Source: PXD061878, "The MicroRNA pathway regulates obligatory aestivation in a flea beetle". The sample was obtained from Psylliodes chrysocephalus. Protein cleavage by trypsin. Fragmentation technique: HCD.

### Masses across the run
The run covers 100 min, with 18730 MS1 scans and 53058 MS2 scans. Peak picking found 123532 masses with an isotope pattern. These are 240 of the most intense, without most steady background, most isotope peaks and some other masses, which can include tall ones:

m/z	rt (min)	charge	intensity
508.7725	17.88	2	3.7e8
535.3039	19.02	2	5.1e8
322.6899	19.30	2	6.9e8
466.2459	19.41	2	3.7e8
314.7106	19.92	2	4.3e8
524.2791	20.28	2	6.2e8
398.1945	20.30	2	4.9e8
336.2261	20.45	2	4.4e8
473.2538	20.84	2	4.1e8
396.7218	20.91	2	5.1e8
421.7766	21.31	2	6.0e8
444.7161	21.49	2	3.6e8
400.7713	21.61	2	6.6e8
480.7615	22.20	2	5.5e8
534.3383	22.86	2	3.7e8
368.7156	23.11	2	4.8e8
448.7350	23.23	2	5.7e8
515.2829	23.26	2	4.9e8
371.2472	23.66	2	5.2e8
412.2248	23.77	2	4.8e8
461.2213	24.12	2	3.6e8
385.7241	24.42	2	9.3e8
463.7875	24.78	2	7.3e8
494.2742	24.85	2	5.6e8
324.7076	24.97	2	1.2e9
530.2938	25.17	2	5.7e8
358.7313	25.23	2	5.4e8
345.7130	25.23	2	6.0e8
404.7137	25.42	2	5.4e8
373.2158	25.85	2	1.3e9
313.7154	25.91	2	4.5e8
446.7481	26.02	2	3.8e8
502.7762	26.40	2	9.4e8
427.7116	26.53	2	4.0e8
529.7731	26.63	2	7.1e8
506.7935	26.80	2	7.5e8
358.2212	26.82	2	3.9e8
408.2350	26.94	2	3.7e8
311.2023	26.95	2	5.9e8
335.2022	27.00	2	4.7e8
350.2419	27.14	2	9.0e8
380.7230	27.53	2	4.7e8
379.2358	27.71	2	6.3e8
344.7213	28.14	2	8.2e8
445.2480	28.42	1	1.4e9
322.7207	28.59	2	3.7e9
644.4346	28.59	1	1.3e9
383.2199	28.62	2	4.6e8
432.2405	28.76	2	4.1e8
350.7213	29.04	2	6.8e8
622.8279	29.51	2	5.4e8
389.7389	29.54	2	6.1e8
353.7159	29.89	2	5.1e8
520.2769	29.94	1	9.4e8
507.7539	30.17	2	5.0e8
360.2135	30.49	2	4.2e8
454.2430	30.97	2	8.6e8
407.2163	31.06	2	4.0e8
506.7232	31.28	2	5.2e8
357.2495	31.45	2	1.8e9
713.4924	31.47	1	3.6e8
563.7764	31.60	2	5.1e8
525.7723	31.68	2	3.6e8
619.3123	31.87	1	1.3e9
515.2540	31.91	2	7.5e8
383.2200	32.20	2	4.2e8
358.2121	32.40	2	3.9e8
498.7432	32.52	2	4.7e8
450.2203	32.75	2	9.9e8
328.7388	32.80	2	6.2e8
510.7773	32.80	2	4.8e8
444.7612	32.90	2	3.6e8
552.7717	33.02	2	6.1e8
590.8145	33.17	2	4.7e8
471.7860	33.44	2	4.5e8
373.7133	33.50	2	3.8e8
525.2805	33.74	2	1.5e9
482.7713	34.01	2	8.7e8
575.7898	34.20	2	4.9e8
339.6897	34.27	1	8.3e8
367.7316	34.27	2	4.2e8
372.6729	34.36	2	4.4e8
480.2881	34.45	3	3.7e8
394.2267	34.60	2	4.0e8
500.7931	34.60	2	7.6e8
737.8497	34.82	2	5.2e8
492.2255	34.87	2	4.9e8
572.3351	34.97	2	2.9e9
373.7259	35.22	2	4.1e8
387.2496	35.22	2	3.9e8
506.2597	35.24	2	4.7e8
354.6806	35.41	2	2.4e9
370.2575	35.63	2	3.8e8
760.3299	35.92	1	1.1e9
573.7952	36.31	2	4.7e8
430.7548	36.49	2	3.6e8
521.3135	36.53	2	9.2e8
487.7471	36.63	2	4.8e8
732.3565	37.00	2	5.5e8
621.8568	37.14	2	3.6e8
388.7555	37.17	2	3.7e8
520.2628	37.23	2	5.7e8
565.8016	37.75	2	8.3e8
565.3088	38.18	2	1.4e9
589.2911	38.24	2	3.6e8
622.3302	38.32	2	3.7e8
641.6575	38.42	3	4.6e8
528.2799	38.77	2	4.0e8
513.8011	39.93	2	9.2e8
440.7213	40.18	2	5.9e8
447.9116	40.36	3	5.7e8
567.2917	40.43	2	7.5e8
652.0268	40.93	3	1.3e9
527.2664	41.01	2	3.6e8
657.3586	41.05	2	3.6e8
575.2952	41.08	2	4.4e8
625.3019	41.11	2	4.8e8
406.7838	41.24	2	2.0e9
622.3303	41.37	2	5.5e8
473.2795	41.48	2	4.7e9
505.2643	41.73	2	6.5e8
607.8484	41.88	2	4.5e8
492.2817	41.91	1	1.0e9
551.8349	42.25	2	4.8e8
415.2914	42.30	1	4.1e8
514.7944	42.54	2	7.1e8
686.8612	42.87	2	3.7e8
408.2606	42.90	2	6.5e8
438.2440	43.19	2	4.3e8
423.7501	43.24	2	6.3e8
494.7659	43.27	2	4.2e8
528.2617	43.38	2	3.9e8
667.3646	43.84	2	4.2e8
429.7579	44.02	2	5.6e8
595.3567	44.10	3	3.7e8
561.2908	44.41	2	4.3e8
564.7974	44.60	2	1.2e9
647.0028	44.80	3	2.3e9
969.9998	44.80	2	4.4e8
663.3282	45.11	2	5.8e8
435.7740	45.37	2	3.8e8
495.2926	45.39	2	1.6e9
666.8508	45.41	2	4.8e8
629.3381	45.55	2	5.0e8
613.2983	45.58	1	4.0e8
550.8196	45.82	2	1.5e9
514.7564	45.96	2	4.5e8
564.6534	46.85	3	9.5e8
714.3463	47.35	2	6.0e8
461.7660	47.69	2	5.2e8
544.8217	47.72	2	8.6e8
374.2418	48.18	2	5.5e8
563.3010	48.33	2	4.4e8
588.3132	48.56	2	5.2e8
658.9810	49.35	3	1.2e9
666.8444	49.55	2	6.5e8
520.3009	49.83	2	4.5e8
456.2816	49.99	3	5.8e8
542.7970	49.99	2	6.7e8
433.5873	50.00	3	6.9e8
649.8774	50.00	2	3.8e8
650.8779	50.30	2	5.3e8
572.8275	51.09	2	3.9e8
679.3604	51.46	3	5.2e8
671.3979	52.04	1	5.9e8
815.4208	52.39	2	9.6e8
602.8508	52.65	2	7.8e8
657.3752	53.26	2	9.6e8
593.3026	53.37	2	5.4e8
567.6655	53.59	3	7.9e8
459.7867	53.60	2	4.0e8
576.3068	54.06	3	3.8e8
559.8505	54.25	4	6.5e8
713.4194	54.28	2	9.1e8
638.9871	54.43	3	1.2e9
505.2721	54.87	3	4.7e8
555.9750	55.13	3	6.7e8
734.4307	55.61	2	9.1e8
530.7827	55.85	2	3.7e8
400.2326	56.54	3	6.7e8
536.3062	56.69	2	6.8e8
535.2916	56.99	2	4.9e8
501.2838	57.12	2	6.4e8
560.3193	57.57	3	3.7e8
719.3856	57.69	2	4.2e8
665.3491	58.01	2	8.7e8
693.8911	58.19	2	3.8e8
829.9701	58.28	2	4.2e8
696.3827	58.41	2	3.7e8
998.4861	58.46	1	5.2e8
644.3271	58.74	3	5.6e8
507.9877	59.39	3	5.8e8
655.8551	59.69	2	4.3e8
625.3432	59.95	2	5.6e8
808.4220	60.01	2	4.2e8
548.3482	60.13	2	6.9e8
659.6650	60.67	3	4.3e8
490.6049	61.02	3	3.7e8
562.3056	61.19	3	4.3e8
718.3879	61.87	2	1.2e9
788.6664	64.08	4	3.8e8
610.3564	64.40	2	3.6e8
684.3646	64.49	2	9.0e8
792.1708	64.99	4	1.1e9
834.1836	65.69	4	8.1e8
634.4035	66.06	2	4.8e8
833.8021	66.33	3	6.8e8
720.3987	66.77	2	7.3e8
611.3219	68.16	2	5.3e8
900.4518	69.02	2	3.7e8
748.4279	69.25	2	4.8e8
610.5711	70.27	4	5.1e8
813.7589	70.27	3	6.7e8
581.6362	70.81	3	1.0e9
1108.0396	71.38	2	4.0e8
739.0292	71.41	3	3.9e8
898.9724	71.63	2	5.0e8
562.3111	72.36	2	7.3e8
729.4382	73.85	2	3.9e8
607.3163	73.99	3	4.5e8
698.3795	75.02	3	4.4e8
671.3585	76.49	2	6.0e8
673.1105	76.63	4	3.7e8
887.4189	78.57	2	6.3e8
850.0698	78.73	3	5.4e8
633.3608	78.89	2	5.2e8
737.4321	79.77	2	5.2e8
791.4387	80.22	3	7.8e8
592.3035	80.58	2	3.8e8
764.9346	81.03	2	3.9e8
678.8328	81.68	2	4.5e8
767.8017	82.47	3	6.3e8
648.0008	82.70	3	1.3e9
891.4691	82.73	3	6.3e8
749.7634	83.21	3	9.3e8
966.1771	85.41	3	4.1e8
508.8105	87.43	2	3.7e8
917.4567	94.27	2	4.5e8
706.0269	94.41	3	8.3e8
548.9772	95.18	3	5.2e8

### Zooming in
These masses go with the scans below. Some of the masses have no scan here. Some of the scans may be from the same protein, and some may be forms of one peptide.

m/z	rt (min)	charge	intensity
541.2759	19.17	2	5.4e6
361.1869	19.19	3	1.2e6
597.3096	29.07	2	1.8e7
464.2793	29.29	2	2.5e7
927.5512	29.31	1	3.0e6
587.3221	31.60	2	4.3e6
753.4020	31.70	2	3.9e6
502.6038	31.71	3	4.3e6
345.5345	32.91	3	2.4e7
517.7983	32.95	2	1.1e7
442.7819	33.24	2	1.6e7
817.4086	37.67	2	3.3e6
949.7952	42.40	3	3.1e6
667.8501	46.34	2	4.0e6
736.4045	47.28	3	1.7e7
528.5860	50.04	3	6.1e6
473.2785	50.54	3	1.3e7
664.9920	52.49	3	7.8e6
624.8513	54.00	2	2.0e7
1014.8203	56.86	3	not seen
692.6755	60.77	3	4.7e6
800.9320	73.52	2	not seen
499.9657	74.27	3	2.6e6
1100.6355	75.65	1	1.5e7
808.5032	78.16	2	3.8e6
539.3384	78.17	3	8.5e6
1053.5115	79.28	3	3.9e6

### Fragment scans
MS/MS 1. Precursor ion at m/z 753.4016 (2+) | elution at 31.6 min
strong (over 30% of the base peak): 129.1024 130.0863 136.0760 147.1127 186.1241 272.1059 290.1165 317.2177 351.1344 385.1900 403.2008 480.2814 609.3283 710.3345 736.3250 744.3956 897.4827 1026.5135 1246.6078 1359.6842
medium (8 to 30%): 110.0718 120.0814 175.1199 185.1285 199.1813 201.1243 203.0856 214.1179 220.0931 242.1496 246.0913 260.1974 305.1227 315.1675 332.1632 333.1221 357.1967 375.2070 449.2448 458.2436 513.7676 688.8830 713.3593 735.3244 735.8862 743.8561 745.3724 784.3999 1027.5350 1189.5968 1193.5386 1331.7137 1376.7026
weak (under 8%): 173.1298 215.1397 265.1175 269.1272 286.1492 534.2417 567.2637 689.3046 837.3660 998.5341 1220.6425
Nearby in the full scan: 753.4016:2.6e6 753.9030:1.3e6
What each peak is:
ion	m/z
y1-H2O	129.1024
y1-NH3	130.0863
immonium Y	136.0760
y1	147.1127
internal LA	185.1285
internal QL	242.1496
y2	260.1974
b2-NH3	269.1272
b2	286.1492
y3	317.2177
b8 2+	449.2448
y4	480.2814
b9 2+	513.7676
y5	609.3283
y12 2+	688.8830
b6	713.3593
precursor-H2O 2+	744.3956
b7	784.3999
b8	897.4827
a9	998.5341
b9	1026.5135
b10	1189.5968
y11	1220.6425
b11	1246.6078
b12	1359.6842
Proposed peptide: ERGEQLAIEYGIK (confidence 99%)
Protein: Ras-related protein Rab-8A (PSYICH_LOCUS11175, A0A9P0D314)

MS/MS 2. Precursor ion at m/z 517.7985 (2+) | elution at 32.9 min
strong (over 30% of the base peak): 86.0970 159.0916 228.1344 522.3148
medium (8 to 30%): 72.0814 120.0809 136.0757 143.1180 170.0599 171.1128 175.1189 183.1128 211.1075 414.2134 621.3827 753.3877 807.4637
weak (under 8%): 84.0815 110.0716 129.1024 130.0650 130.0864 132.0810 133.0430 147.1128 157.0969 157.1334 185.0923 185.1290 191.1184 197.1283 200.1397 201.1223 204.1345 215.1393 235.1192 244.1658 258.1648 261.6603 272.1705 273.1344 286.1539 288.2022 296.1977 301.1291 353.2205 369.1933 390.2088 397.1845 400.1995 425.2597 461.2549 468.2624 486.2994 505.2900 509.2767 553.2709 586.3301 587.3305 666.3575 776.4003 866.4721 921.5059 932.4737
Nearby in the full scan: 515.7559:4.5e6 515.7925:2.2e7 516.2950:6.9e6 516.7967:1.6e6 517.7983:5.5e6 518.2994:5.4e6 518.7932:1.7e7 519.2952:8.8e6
What each peak is:
ion	m/z
immonium V	72.0814
immonium L/I	86.0970
immonium H	110.0716
immonium W	159.0916
y1	175.1189
internal VP	197.1283
a2	200.1397
b2-NH3	211.1075
b2	228.1344
internal PH	235.1192
y4 2+	261.6603
internal NW-CO	273.1344
internal WV	286.1539
y2	288.2022
internal NW	301.1291
b3-NH3	397.1845
internal NWV	400.1995
b3	414.2134
y3	425.2597
y7 2+	461.2549
y4-NH3	505.2900
y4	522.3148
y5	621.3827
y6	807.4637
y7	921.5059
Proposed peptide: LNWVPHIR (confidence 99%)
Protein: Gamma-interferon-inducible lysosomal thiol reductase (PSYICH_LOCUS9302, A0A9P0GB27)

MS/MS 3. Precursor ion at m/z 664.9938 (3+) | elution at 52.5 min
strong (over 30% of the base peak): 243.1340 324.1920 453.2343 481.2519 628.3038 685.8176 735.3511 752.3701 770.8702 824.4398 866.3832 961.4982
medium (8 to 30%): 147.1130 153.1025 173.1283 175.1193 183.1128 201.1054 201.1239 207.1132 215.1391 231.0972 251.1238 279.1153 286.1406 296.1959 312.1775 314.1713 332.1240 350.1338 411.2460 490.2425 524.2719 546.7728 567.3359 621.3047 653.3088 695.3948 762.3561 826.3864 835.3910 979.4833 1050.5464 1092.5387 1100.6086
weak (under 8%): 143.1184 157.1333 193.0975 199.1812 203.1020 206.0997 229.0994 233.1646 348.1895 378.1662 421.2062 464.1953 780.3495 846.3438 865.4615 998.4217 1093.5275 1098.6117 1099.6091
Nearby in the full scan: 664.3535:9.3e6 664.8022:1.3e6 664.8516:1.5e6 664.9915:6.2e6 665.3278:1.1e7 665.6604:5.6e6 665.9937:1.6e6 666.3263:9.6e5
What each peak is:
ion	m/z
y1	175.1193
a2	183.1128
b2-H2O	193.0975
internal LE-CO	215.1391
internal LE	243.1340
internal AVD	286.1406
a3	296.1959
y2	312.1775
internal LEA	314.1713
b3	324.1920
internal VDY	378.1662
y3	411.2460
b4	453.2343
y8 2+	481.2519
b5	524.2719
y9 2+	546.7728
y5	567.3359
y10 2+	628.3038
y11 2+	685.8176
y6	695.3948
y12 2+	735.3511
y13-NH3 2+	762.3561
y13 2+	770.8702
y7	824.4398
y14-H2O 2+	826.3864
y14 2+	835.3910
y8	961.4982
y9	1092.5387
Proposed peptide: (pyro)-QVLEAVDYMHEQGVVHR (confidence 99%)
Protein: Calcium/calmodulin-dependent protein kinase type 1 (PSYICH_LOCUS4137, A0A9P0CP16)

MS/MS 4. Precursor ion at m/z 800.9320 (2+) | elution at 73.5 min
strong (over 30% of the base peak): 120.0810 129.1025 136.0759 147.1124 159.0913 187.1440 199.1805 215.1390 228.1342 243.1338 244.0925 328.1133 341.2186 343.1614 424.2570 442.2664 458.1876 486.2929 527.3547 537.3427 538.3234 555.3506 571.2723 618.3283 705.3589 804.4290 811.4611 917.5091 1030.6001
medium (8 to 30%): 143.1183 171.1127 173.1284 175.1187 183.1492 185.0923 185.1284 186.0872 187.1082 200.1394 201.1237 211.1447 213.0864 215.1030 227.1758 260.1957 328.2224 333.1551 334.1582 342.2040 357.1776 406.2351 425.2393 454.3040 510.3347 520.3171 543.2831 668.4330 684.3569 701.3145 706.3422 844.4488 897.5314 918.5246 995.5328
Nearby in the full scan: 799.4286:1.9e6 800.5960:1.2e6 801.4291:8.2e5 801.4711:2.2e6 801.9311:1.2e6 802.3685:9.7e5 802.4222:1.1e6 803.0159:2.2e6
What each peak is:
ion	m/z
y1-H2O	129.1025
y1	147.1124
a2	187.1082
b2	215.1030
internal DII	342.2040
b3	343.1614
internal QDI	357.1776
b4	458.1876
b5	571.2723
y6	618.3283
b6	684.3569
y7	705.3589
y8	804.4290
y9	917.5091
y10	1030.6001
Proposed peptide: DVQDIILVSPMGVSK (confidence 99%)
Protein: General vesicular transport factor p115 (PSYICH_LOCUS6048, A0A9P0GCQ9)

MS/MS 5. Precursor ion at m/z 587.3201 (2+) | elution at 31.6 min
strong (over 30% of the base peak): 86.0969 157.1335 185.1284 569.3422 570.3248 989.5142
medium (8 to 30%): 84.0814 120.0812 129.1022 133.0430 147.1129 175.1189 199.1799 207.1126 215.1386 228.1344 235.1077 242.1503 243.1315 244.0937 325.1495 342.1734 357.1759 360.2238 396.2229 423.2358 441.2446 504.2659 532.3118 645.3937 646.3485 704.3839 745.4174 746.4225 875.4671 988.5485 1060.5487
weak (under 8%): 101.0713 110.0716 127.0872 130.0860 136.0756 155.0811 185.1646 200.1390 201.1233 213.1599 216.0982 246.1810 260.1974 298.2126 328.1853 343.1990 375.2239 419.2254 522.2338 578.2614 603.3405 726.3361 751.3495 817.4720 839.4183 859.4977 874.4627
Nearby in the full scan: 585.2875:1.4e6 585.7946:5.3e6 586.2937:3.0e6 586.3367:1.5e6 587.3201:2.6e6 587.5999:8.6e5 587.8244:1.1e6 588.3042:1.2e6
What each peak is:
ion	m/z
immonium K-NH3	84.0814
immonium L/I	86.0969
y1-H2O	129.1022
y1-NH3	130.0860
y1	147.1129
a2	157.1335
b2	185.1284
internal TV	201.1233
internal IT	215.1386
b3	242.1503
internal AGD	244.0937
internal VEV	328.1853
b4	357.1759
y3	375.2239
y4	504.2659
y5	603.3405
y6	704.3839
y7	817.4720
y9	989.5142
y10	1060.5487
Proposed peptide: IAGDITVEVEK (confidence 99%)
Protein: RAP domain-containing protein (PSYICH_LOCUS3204, A0A9P0G4P3)
Likely interfering peptide: ALLEVVQSGQK (2+), giving b3 298.2126, y4 419.2254, y6 646.3485, y7 745.4174, y8 874.4627

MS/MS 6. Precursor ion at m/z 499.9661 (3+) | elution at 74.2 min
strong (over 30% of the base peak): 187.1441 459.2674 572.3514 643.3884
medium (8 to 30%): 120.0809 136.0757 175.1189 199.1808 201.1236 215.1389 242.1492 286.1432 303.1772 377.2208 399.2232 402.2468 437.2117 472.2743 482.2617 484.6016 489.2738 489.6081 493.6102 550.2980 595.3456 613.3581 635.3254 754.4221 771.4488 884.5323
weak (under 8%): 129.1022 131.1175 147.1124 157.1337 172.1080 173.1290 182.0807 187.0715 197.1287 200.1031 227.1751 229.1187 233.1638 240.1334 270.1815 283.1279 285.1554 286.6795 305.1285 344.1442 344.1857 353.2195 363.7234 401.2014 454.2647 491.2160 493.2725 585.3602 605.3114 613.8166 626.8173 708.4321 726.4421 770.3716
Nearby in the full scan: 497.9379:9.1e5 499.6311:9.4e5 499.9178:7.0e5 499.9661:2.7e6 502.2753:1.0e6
What each peak is:
ion	m/z
internal QA-CO	172.1080
y1	175.1189
internal EG	187.0715
a2	187.1441
b2-H2O	197.1287
internal II-CO	199.1808
internal QA	200.1031
b2	215.1389
internal II	227.1751
internal IQ	242.1492
internal GVI	270.1815
internal GVQ	285.1554
y5 2+	286.6795
y2	303.1772
b3	344.1857
internal LEGV	399.2232
b4	401.2014
y3	402.2468
y4	459.2674
b5-H2O	482.2617
y5	572.3514
a6	585.3602
b6-H2O	595.3456
b6	613.3581
y6	643.3884
b7-H2O	708.4321
b7	726.4421
y7-NH3	754.4221
y7	771.4488
y8	884.5323
Proposed peptide: TLEGVIIQALGVQR isolated at M+1 (confidence 99%)
Protein: General vesicular transport factor p115 (PSYICH_LOCUS6048, A0A9P0GCQ9)

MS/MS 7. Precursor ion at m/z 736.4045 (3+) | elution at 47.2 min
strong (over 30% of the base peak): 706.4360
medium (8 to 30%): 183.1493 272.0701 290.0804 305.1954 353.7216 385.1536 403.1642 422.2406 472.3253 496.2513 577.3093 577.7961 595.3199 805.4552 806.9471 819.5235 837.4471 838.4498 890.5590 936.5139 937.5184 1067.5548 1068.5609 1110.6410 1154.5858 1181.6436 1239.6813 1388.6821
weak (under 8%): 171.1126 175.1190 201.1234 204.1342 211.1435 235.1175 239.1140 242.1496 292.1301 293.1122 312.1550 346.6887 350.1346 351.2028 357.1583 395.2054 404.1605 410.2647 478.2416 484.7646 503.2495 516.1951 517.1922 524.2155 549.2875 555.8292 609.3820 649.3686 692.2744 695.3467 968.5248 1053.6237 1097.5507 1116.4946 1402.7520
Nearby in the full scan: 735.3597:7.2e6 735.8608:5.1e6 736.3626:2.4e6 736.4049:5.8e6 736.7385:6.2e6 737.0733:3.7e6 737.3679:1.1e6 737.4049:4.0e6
What each peak is: none
Proposed peptide: unknown

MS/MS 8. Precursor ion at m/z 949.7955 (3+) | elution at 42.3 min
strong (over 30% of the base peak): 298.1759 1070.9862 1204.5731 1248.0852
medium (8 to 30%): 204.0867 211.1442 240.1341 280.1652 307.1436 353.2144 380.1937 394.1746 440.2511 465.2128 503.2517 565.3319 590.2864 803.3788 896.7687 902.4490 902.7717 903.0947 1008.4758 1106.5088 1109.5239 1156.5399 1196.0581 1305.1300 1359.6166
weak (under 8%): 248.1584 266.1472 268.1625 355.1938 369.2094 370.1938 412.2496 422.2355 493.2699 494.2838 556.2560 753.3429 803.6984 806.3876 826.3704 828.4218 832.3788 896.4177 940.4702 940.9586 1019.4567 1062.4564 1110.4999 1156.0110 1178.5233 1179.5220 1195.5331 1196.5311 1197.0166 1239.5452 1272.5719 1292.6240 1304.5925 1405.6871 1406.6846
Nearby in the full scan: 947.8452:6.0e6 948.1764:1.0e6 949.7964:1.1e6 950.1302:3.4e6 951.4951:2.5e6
What each peak is: none
Proposed peptide: no peptide assigned

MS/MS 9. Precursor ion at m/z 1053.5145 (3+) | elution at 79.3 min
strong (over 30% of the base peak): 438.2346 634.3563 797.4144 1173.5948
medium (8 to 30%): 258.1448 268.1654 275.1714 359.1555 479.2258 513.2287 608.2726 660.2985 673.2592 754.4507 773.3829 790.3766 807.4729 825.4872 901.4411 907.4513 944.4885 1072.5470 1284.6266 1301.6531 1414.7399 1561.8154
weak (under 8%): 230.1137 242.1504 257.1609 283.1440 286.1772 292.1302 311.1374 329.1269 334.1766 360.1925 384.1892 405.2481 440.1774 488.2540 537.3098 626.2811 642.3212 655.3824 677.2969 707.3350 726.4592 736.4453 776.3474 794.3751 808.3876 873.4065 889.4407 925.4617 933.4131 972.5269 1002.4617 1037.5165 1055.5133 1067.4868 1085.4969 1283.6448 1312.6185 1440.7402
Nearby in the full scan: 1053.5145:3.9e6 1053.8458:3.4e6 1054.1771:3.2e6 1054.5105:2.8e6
What each peak is:
ion	m/z
internal QT	230.1137
internal IQ	242.1504
y2-H2O	257.1609
y2-NH3	258.1448
b3-H2O	268.1654
y2	275.1714
internal FY-CO	283.1440
b3	286.1772
internal YQ	292.1302
internal FY	311.1374
internal C(cam)PA	329.1269
internal SVF	334.1766
internal YPV	360.1925
internal PASQ	384.1892
y3	438.2346
internal PVYQ	488.2540
internal PASQE	513.2287
y5	634.3563
y10-H2O 2+	642.3212
internal PASQEF	660.2985
b6-H2O	707.3350
b7-H2O	794.3751
y6	797.4144
y14-NH3 2+	901.4411
b8-H2O	907.4513
b8	925.4617
y7	944.4885
y17 2+	1037.5165
y8-NH3	1055.5133
b9-H2O	1067.4868
y8	1072.5470
b9	1085.4969
y9	1173.5948
y10-H2O	1283.6448
y10-NH3	1284.6266
y10	1301.6531
y11	1414.7399
y12	1561.8154
Proposed peptide: VSVFYESLC(cam)PASQEFIQTQFYPVYQK (confidence 99%)
Protein: Gamma-interferon-inducible lysosomal thiol reductase (PSYICH_LOCUS9302, A0A9P0GB27)

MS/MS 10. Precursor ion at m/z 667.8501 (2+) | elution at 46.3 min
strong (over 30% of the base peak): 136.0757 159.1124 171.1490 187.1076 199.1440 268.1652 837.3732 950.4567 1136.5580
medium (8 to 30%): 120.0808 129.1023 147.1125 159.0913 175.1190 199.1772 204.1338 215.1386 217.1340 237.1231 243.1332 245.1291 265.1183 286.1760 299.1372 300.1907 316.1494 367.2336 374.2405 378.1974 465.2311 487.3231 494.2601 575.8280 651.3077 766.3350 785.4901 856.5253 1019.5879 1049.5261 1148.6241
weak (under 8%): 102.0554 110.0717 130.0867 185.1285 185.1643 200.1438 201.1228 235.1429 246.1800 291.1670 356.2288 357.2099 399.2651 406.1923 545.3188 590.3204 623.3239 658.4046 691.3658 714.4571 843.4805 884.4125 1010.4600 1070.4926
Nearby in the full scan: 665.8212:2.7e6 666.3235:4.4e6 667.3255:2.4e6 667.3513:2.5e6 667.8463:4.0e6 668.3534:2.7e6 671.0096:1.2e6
What each peak is:
ion	m/z
y1-H2O	129.1023
y1-NH3	130.0867
y1	147.1125
immonium W	159.0913
a2	171.1490
internal LA	185.1285
y2-NH3	187.1076
b2	199.1440
y2	204.1338
b3-H2O	268.1652
b3	286.1760
y3	291.1670
internal SVL	300.1907
b4-H2O	367.2336
y4	378.1974
y5	465.2311
y6	651.3077
y7	766.3350
y8	837.3732
y9	950.4567
y10	1049.5261
y11	1136.5580
Proposed peptide: VVSVLADWSSSGK (confidence 99%)
Protein: RAP domain-containing protein (PSYICH_LOCUS3204, A0A9P0G4P3)

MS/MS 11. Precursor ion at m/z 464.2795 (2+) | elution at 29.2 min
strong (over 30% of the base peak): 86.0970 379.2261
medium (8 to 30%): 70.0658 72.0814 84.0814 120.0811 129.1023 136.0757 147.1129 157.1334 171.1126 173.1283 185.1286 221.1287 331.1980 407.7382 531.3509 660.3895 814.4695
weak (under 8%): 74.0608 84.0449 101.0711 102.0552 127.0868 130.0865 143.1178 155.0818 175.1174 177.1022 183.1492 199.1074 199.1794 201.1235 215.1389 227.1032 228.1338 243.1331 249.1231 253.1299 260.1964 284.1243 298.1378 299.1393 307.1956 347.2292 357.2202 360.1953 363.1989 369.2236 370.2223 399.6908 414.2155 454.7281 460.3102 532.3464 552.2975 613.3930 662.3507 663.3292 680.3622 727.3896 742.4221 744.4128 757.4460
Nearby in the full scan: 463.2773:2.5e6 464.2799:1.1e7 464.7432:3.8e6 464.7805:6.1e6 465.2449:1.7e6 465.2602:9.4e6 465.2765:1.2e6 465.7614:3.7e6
What each peak is:
ion	m/z
immonium P	70.0658
immonium V	72.0814
immonium T	74.0608
immonium E-H2O	84.0449
immonium K-NH3	84.0814
immonium L/I	86.0970
immonium E	102.0552
internal GP-CO	127.0868
y1-H2O	129.1023
y1-NH3	130.0865
a2	143.1178
y1	147.1129
internal GP	155.0818
internal AL-CO	157.1334
b2	171.1126
internal TV-CO	173.1283
internal AL	185.1286
internal PE-CO	199.1074
internal TV	201.1235
internal LT	215.1389
internal PE	227.1032
internal GPE	284.1243
internal PEA	298.1378
y3	347.2292
y7-H2O 2+	370.2223
y7 2+	379.2261
y8 2+	407.7382
y4	460.3102
y5	531.3509
y6	660.3895
y7	757.4460
y8	814.4695
Proposed peptide: LGPEALTVK (confidence 99%)
Protein: Gamma-interferon-inducible lysosomal thiol reductase (PSYICH_LOCUS9302, A0A9P0GB27)

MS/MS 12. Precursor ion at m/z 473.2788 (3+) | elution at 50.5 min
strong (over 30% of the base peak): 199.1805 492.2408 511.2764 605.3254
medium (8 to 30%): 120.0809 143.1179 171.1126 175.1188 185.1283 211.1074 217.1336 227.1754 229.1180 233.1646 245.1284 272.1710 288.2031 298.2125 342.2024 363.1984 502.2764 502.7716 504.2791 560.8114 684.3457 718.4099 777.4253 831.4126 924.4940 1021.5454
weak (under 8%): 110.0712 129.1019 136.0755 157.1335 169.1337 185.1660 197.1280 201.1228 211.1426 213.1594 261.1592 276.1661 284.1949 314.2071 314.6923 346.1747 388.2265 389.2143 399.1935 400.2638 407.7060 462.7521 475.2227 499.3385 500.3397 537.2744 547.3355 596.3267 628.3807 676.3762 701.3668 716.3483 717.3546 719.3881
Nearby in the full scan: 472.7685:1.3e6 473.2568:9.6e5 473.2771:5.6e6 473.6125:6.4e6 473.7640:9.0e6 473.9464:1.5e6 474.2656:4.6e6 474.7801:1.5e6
What each peak is:
ion	m/z
immonium F	120.0809
internal AV-CO	143.1179
internal LA-CO	157.1335
internal VP-CO	169.1337
internal AV	171.1126
y1	175.1188
internal LA	185.1283
internal VP	197.1280
a2	199.1805
internal PF-CO	217.1336
b2	227.1754
internal PF	245.1284
y2	272.1710
internal LAV	284.1949
b3	298.2125
internal PFT	346.1747
y6 2+	389.2143
y3	400.2638
y7 2+	462.7521
y8-H2O 2+	502.2764
y8 2+	511.2764
y4	547.3355
y9 2+	560.8114
y10 2+	596.3267
y5	676.3762
y6	777.4253
y7	924.4940
y8	1021.5454
Proposed peptide: ILAVPFTEFKPR (confidence 99%)
Protein: RAP domain-containing protein (PSYICH_LOCUS3204, A0A9P0G4P3)

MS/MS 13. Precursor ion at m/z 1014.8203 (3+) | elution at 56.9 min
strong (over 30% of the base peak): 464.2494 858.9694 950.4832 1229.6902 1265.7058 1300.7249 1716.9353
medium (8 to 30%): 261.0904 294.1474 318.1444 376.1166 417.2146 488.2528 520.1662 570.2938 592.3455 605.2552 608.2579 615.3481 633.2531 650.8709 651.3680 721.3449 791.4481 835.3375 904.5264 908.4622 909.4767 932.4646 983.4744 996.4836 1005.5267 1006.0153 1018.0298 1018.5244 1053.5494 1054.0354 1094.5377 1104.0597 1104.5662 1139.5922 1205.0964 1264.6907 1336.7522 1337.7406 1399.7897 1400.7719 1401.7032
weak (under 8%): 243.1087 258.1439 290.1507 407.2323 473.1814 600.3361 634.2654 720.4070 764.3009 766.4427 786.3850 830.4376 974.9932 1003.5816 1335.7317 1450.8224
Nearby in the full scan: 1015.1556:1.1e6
What each peak is:
ion	m/z
internal SGI	258.1439
b2	261.0904
internal PGY	318.1444
b3	376.1166
internal IMAT	417.2146
y4	464.2494
internal PGYVA	488.2528
b5	520.1662
y5	592.3455
y11 2+	615.3481
b6	633.2531
y12 2+	650.8709
y12 2+ isotope	651.3680
y6	720.4070
b7	764.3009
y7	791.4481
b8	835.3375
y16 2+	858.9694
y8	904.5264
y17 2+	909.4767
y9	1003.5816
y19 2+	1018.0298
y19 2+ isotope	1018.5244
y20 2+	1053.5494
y21 2+	1104.0597
y21 2+ isotope	1104.5662
y22 2+	1139.5922
y23 2+	1205.0964
y11	1229.6902
y12	1300.7249
y13	1399.7897
y16	1716.9353
Proposed peptide: MEDSGIMATAC(cam)GTPGYVAPEVLAQKPYGK isolated at M+1 (confidence 99%)
Protein: Calcium/calmodulin-dependent protein kinase type 1 (PSYICH_LOCUS4137, A0A9P0CP16)

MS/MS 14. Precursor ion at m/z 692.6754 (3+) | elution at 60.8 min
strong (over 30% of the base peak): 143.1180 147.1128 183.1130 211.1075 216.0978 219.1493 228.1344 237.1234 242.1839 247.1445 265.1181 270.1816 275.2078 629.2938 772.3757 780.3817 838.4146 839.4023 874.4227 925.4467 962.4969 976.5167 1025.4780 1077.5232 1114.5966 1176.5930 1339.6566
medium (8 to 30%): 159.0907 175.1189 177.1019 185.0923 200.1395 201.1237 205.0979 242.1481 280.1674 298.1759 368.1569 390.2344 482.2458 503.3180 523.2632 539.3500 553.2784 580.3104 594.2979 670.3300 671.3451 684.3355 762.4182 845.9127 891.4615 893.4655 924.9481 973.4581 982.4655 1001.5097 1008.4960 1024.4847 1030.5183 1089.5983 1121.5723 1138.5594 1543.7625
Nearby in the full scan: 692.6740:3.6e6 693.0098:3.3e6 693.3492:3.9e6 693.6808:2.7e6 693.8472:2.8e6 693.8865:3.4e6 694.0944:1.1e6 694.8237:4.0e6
What each peak is:
ion	m/z
y1	147.1128
a2	200.1395
b2-NH3	211.1075
b2	228.1344
y2	275.2078
y3	390.2344
y4	503.3180
y11 2+	670.3300
y6	762.4182
y13 2+	772.3757
y14 2+	845.9127
y15 2+	874.4227
y7	891.4615
y16 2+	924.9481
y16 2+ isotope	925.4467
y8	962.4969
y17-NH3 2+	973.4581
b9-NH3	982.4655
y9	1077.5232
y10	1176.5930
y11	1339.6566
Proposed peptide: INTGFGFYVDAEC(cam)VLDKK (confidence 99%)
Protein: RAP domain-containing protein (PSYICH_LOCUS3204, A0A9P0G4P3)

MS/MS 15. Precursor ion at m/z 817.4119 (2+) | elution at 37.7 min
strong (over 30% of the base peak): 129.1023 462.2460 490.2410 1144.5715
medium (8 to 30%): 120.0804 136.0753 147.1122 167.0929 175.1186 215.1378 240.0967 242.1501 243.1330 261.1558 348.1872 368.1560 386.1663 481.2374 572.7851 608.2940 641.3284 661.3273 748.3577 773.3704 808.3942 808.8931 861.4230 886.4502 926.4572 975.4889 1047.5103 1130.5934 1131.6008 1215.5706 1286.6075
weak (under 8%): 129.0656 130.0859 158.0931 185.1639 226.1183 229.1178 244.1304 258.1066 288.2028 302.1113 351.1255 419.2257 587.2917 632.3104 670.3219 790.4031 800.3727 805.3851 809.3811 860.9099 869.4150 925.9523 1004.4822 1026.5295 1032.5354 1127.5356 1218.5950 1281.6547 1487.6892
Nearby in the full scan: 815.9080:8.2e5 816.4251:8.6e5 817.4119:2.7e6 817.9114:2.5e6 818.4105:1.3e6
What each peak is:
ion	m/z
y1-H2O	129.1023
y1-NH3	130.0859
y1	147.1122
internal ALG	242.1501
y2-NH3	244.1304
y2	261.1558
y3	348.1872
y4	419.2257
a5	462.2460
b5	490.2410
b11 2+	572.7851
b6	587.2917
b12 2+	608.2940
y12-H2O 2+	632.3104
y12 2+	641.3284
y7	661.3273
y8	748.3577
b7	773.3704
precursor-H2O 2+	808.3942
precursor-NH3 2+	808.8931
b8-NH3	869.4150
b8	886.4502
y10	1047.5103
b11-NH3	1127.5356
b11	1144.5715
b12	1215.5706
y12	1281.6547
b13	1286.6075
b15	1487.6892
Proposed peptide: (pyro)-QALGHPWISGNAASNK (confidence 98%)
Protein: Calcium/calmodulin-dependent protein kinase type 1 (PSYICH_LOCUS4137, A0A9P0CP16)

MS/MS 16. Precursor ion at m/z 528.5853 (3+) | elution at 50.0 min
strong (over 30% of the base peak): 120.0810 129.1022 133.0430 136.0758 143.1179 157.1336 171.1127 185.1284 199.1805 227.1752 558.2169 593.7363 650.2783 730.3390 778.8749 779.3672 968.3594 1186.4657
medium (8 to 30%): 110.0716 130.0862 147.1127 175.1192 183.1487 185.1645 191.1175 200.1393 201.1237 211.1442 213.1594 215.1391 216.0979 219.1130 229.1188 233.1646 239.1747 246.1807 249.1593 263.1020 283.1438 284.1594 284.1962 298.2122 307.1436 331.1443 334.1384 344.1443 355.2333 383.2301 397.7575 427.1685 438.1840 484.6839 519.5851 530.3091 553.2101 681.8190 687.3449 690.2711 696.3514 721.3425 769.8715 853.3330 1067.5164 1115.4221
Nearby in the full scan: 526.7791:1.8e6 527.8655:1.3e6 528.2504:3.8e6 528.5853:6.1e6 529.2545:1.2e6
What each peak is:
ion	m/z
immonium H	110.0716
immonium F	120.0810
y1-H2O	129.1022
y1-NH3	130.0862
immonium C(cam)	133.0430
immonium Y	136.0758
a2	143.1179
y1	147.1127
internal AI-CO	157.1336
b2	171.1127
internal AI	185.1284
internal AF-CO	191.1175
internal IL-CO	199.1805
internal AF	219.1130
internal IL	227.1752
internal FD	263.1020
b3	284.1962
internal AIL	298.2122
y2	307.1436
internal AFD	334.1384
y6 2+	427.1685
y3	438.1840
y7 2+	484.6839
y4	553.2101
y8 2+	558.2169
y9 2+	593.7363
y10 2+	650.2783
y5	690.2711
y6	853.3330
y7	968.3594
y8	1115.4221
y9	1186.4657
Proposed peptide: VAILAFDYHDMC(cam)K isolated at M+1 (confidence 99%)
Protein: RAP domain-containing protein (PSYICH_LOCUS3204, A0A9P0G4P3)

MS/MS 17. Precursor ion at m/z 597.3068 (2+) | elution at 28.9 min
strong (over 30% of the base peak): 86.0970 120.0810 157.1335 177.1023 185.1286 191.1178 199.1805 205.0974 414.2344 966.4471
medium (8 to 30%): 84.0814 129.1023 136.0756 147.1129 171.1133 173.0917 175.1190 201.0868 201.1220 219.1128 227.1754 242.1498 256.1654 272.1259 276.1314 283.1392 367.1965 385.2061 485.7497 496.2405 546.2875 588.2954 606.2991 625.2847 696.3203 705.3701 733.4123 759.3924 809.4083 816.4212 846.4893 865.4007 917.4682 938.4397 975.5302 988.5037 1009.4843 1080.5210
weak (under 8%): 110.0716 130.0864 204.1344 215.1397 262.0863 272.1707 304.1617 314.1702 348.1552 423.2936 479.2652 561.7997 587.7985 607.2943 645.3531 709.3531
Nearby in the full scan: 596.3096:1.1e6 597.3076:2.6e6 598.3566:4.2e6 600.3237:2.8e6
What each peak is:
ion	m/z
immonium K-NH3	84.0814
immonium L/I	86.0970
y1-H2O	129.1023
y1-NH3	130.0864
immonium Y	136.0756
y1	147.1129
a2	157.1335
b2	185.1286
y2	204.1344
b3	256.1654
internal AAE	272.1259
internal AEI	314.1702
y3	367.1965
b4	385.2061
y4	496.2405
precursor-H2O 2+	588.2954
y5	625.2847
y6	696.3203
y7	809.4083
y8	938.4397
y9	1009.4843
y10	1080.5210
Proposed peptide: IAAEIAEEYGK (confidence 99%)
Protein: pseudouridine 5'-phosphatase (PSYICH_LOCUS12930, A0A9P0D4I1)

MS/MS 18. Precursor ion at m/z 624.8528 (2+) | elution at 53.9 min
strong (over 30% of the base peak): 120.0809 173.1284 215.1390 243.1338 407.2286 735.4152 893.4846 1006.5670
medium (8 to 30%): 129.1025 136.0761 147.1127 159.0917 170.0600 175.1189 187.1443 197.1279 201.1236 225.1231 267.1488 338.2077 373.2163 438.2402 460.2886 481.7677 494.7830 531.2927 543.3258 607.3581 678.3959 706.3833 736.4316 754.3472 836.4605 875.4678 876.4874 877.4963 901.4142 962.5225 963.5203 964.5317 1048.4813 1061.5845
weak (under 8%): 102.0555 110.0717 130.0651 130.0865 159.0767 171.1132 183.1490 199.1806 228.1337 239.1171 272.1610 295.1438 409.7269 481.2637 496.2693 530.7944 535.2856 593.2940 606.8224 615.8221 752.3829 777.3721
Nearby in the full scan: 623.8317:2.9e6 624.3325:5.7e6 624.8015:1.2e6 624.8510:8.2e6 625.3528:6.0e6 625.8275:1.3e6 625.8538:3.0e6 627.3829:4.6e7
What each peak is:
ion	m/z
a1	102.0555
immonium F	120.0809
internal GT	159.0767
internal LG	171.1132
y1	175.1189
a2	215.1390
b2-H2O	225.1231
b2	243.1338
internal LGT	272.1610
b3-H2O	338.2077
y8-H2O 2+	409.7269
y9-H2O 2+	438.2402
y4	460.2886
y10-H2O 2+	494.7830
y5	607.3581
y6	678.3959
y7	735.4152
y8	836.4605
y9-H2O	875.4678
y9	893.4846
y10	1006.5670
Proposed peptide: ELLGTGAFSVVR (confidence 99%)
Protein: Calcium/calmodulin-dependent protein kinase type 1 (PSYICH_LOCUS4137, A0A9P0CP16)

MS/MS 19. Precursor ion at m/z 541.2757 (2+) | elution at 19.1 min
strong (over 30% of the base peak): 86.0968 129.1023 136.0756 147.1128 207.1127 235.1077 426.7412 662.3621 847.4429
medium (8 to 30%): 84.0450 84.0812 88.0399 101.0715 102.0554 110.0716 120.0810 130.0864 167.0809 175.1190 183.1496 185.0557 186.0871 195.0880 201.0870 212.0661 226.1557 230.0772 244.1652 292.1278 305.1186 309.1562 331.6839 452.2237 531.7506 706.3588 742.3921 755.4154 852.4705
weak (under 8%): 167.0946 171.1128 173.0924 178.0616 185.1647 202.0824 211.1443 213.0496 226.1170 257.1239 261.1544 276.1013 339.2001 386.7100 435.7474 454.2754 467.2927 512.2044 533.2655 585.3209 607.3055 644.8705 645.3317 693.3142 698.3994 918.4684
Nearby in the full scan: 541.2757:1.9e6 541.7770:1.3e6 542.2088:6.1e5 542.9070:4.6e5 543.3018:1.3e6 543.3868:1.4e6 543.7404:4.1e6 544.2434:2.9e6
What each peak is:
ion	m/z
immonium K-NH3	84.0812
immonium L/I	86.0968
a1	88.0399
immonium H	110.0716
y1-H2O	129.1023
y1-NH3	130.0864
y1	147.1128
a2	202.0824
b2-H2O	212.0661
b2-NH3	213.0496
b2	230.0772
y8 2+	426.7412
y4	454.2754
y5	585.3209
y6	698.3994
y7	755.4154
y8	852.4705
Proposed peptide: DNPGIMHAVK (confidence 95%)
Protein: Calcium/calmodulin-dependent protein kinase type 1 (PSYICH_LOCUS4137, A0A9P0CP16)

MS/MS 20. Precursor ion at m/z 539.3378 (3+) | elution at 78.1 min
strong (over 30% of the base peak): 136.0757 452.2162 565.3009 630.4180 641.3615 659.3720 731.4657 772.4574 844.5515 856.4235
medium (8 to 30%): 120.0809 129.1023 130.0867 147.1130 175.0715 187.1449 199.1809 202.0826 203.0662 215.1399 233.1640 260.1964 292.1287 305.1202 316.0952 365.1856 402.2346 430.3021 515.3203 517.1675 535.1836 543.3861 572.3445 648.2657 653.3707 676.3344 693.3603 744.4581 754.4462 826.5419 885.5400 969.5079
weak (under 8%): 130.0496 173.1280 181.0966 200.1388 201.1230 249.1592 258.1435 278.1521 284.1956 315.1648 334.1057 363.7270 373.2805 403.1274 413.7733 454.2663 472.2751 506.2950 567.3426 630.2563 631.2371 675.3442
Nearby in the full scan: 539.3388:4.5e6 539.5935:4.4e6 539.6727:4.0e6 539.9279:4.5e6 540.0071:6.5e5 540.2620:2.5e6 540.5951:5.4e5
What each peak is:
ion	m/z
y1-H2O	129.1023
y1-NH3	130.0867
y1	147.1130
internal SI-CO	173.1280
internal SS	175.0715
y3 2+	187.1449
internal SI	201.1230
internal LT	215.1399
b5-H2O 2+	249.1592
internal IGS	258.1435
y2	260.1964
internal LGL	284.1956
y3	373.2805
b4	402.2346
y8-H2O 2+	413.7733
y4	430.3021
b5	515.3203
y5	543.3861
b6	572.3445
y6	630.4180
b7-H2O	641.3615
b7	659.3720
y7	731.4657
y15 2+	744.4581
b8-H2O	754.4462
b8	772.4574
y8-H2O	826.5419
y8	844.5515
b9	885.5400
Proposed peptide: KSSVIGSILTSLGLLK (confidence 99%)
Protein: RAP domain-containing protein (PSYICH_LOCUS3204, A0A9P0G4P3)

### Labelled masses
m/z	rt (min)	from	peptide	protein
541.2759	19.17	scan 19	DNPGIMHAVK	Calcium/calmodulin-dependent protein kinase type 1 (A0A9P0CP16)
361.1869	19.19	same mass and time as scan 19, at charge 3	DNPGIMHAVK	Calcium/calmodulin-dependent protein kinase type 1 (A0A9P0CP16)
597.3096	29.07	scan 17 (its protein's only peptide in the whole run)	IAAEIAEEYGK	pseudouridine 5'-phosphatase (A0A9P0D4I1) (rests on one peptide)
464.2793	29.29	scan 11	LGPEALTVK	Gamma-interferon-inducible lysosomal thiol reductase (A0A9P0GB27)
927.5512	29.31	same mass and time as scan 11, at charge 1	LGPEALTVK	Gamma-interferon-inducible lysosomal thiol reductase (A0A9P0GB27)
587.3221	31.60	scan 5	IAGDITVEVEK	RAP domain-containing protein (A0A9P0G4P3)
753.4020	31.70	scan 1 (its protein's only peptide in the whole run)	ERGEQLAIEYGIK	Ras-related protein Rab-8A (A0A9P0D314) (rests on one peptide)
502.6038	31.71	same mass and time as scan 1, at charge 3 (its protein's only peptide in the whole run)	ERGEQLAIEYGIK	Ras-related protein Rab-8A (A0A9P0D314) (rests on one peptide)
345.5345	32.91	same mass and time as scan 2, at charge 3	LNWVPHIR	Gamma-interferon-inducible lysosomal thiol reductase (A0A9P0GB27)
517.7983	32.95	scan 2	LNWVPHIR	Gamma-interferon-inducible lysosomal thiol reductase (A0A9P0GB27)
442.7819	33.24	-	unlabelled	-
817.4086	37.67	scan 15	(pyro)-QALGHPWISGNAASNK	Calcium/calmodulin-dependent protein kinase type 1 (A0A9P0CP16)
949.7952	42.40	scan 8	unlabelled	-
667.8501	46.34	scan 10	VVSVLADWSSSGK	RAP domain-containing protein (A0A9P0G4P3)
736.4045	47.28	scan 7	unlabelled	-
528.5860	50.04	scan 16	VAILAFDYHDMC(cam)K isolated at M+1	RAP domain-containing protein (A0A9P0G4P3)
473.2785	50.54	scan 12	ILAVPFTEFKPR	RAP domain-containing protein (A0A9P0G4P3)
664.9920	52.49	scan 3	(pyro)-QVLEAVDYMHEQGVVHR	Calcium/calmodulin-dependent protein kinase type 1 (A0A9P0CP16)
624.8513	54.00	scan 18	ELLGTGAFSVVR	Calcium/calmodulin-dependent protein kinase type 1 (A0A9P0CP16)
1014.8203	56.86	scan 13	MEDSGIMATAC(cam)GTPGYVAPEVLAQKPYGK isolated at M+1	Calcium/calmodulin-dependent protein kinase type 1 (A0A9P0CP16)
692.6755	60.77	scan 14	INTGFGFYVDAEC(cam)VLDKK	RAP domain-containing protein (A0A9P0G4P3)
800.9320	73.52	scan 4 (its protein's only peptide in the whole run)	DVQDIILVSPMGVSK	General vesicular transport factor p115 (A0A9P0GCQ9) (rests on one peptide)
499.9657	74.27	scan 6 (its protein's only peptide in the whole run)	TLEGVIIQALGVQR isolated at M+1	General vesicular transport factor p115 (A0A9P0GCQ9) (rests on one peptide)
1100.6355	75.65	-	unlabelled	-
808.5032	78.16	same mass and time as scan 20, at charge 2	KSSVIGSILTSLGLLK	RAP domain-containing protein (A0A9P0G4P3)
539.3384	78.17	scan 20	KSSVIGSILTSLGLLK	RAP domain-containing protein (A0A9P0G4P3)
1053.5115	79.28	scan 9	VSVFYESLC(cam)PASQEFIQTQFYPVYQK	Gamma-interferon-inducible lysosomal thiol reductase (A0A9P0GB27)

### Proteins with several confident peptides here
- Scans 2, 9 and 11: 3 peptides of Gamma-interferon-inducible lysosomal thiol reductase (PSYICH_LOCUS9302, A0A9P0GB27). These scans cover residues 22-56 and 160-167 of its 215 residues.
- Scans 3, 13, 15, 18 and 19: 5 peptides of Calcium/calmodulin-dependent protein kinase type 1 (PSYICH_LOCUS4137, A0A9P0CP16). These scans cover residues 30-41, 47-56, 131-147, 175-203 and 275-290 of its 360 residues.
- Scans 4 and 6: 2 peptides of General vesicular transport factor p115 (PSYICH_LOCUS6048, A0A9P0GCQ9). These scans cover residues 160-174 and 624-637 of its 811 residues.
- Scans 5, 10, 12, 14, 16 and 20: 6 peptides of RAP domain-containing protein (PSYICH_LOCUS3204, A0A9P0G4P3). These scans cover residues 118-130, 250-260, 264-279, 447-464, 482-494 and 517-528 of its 547 residues.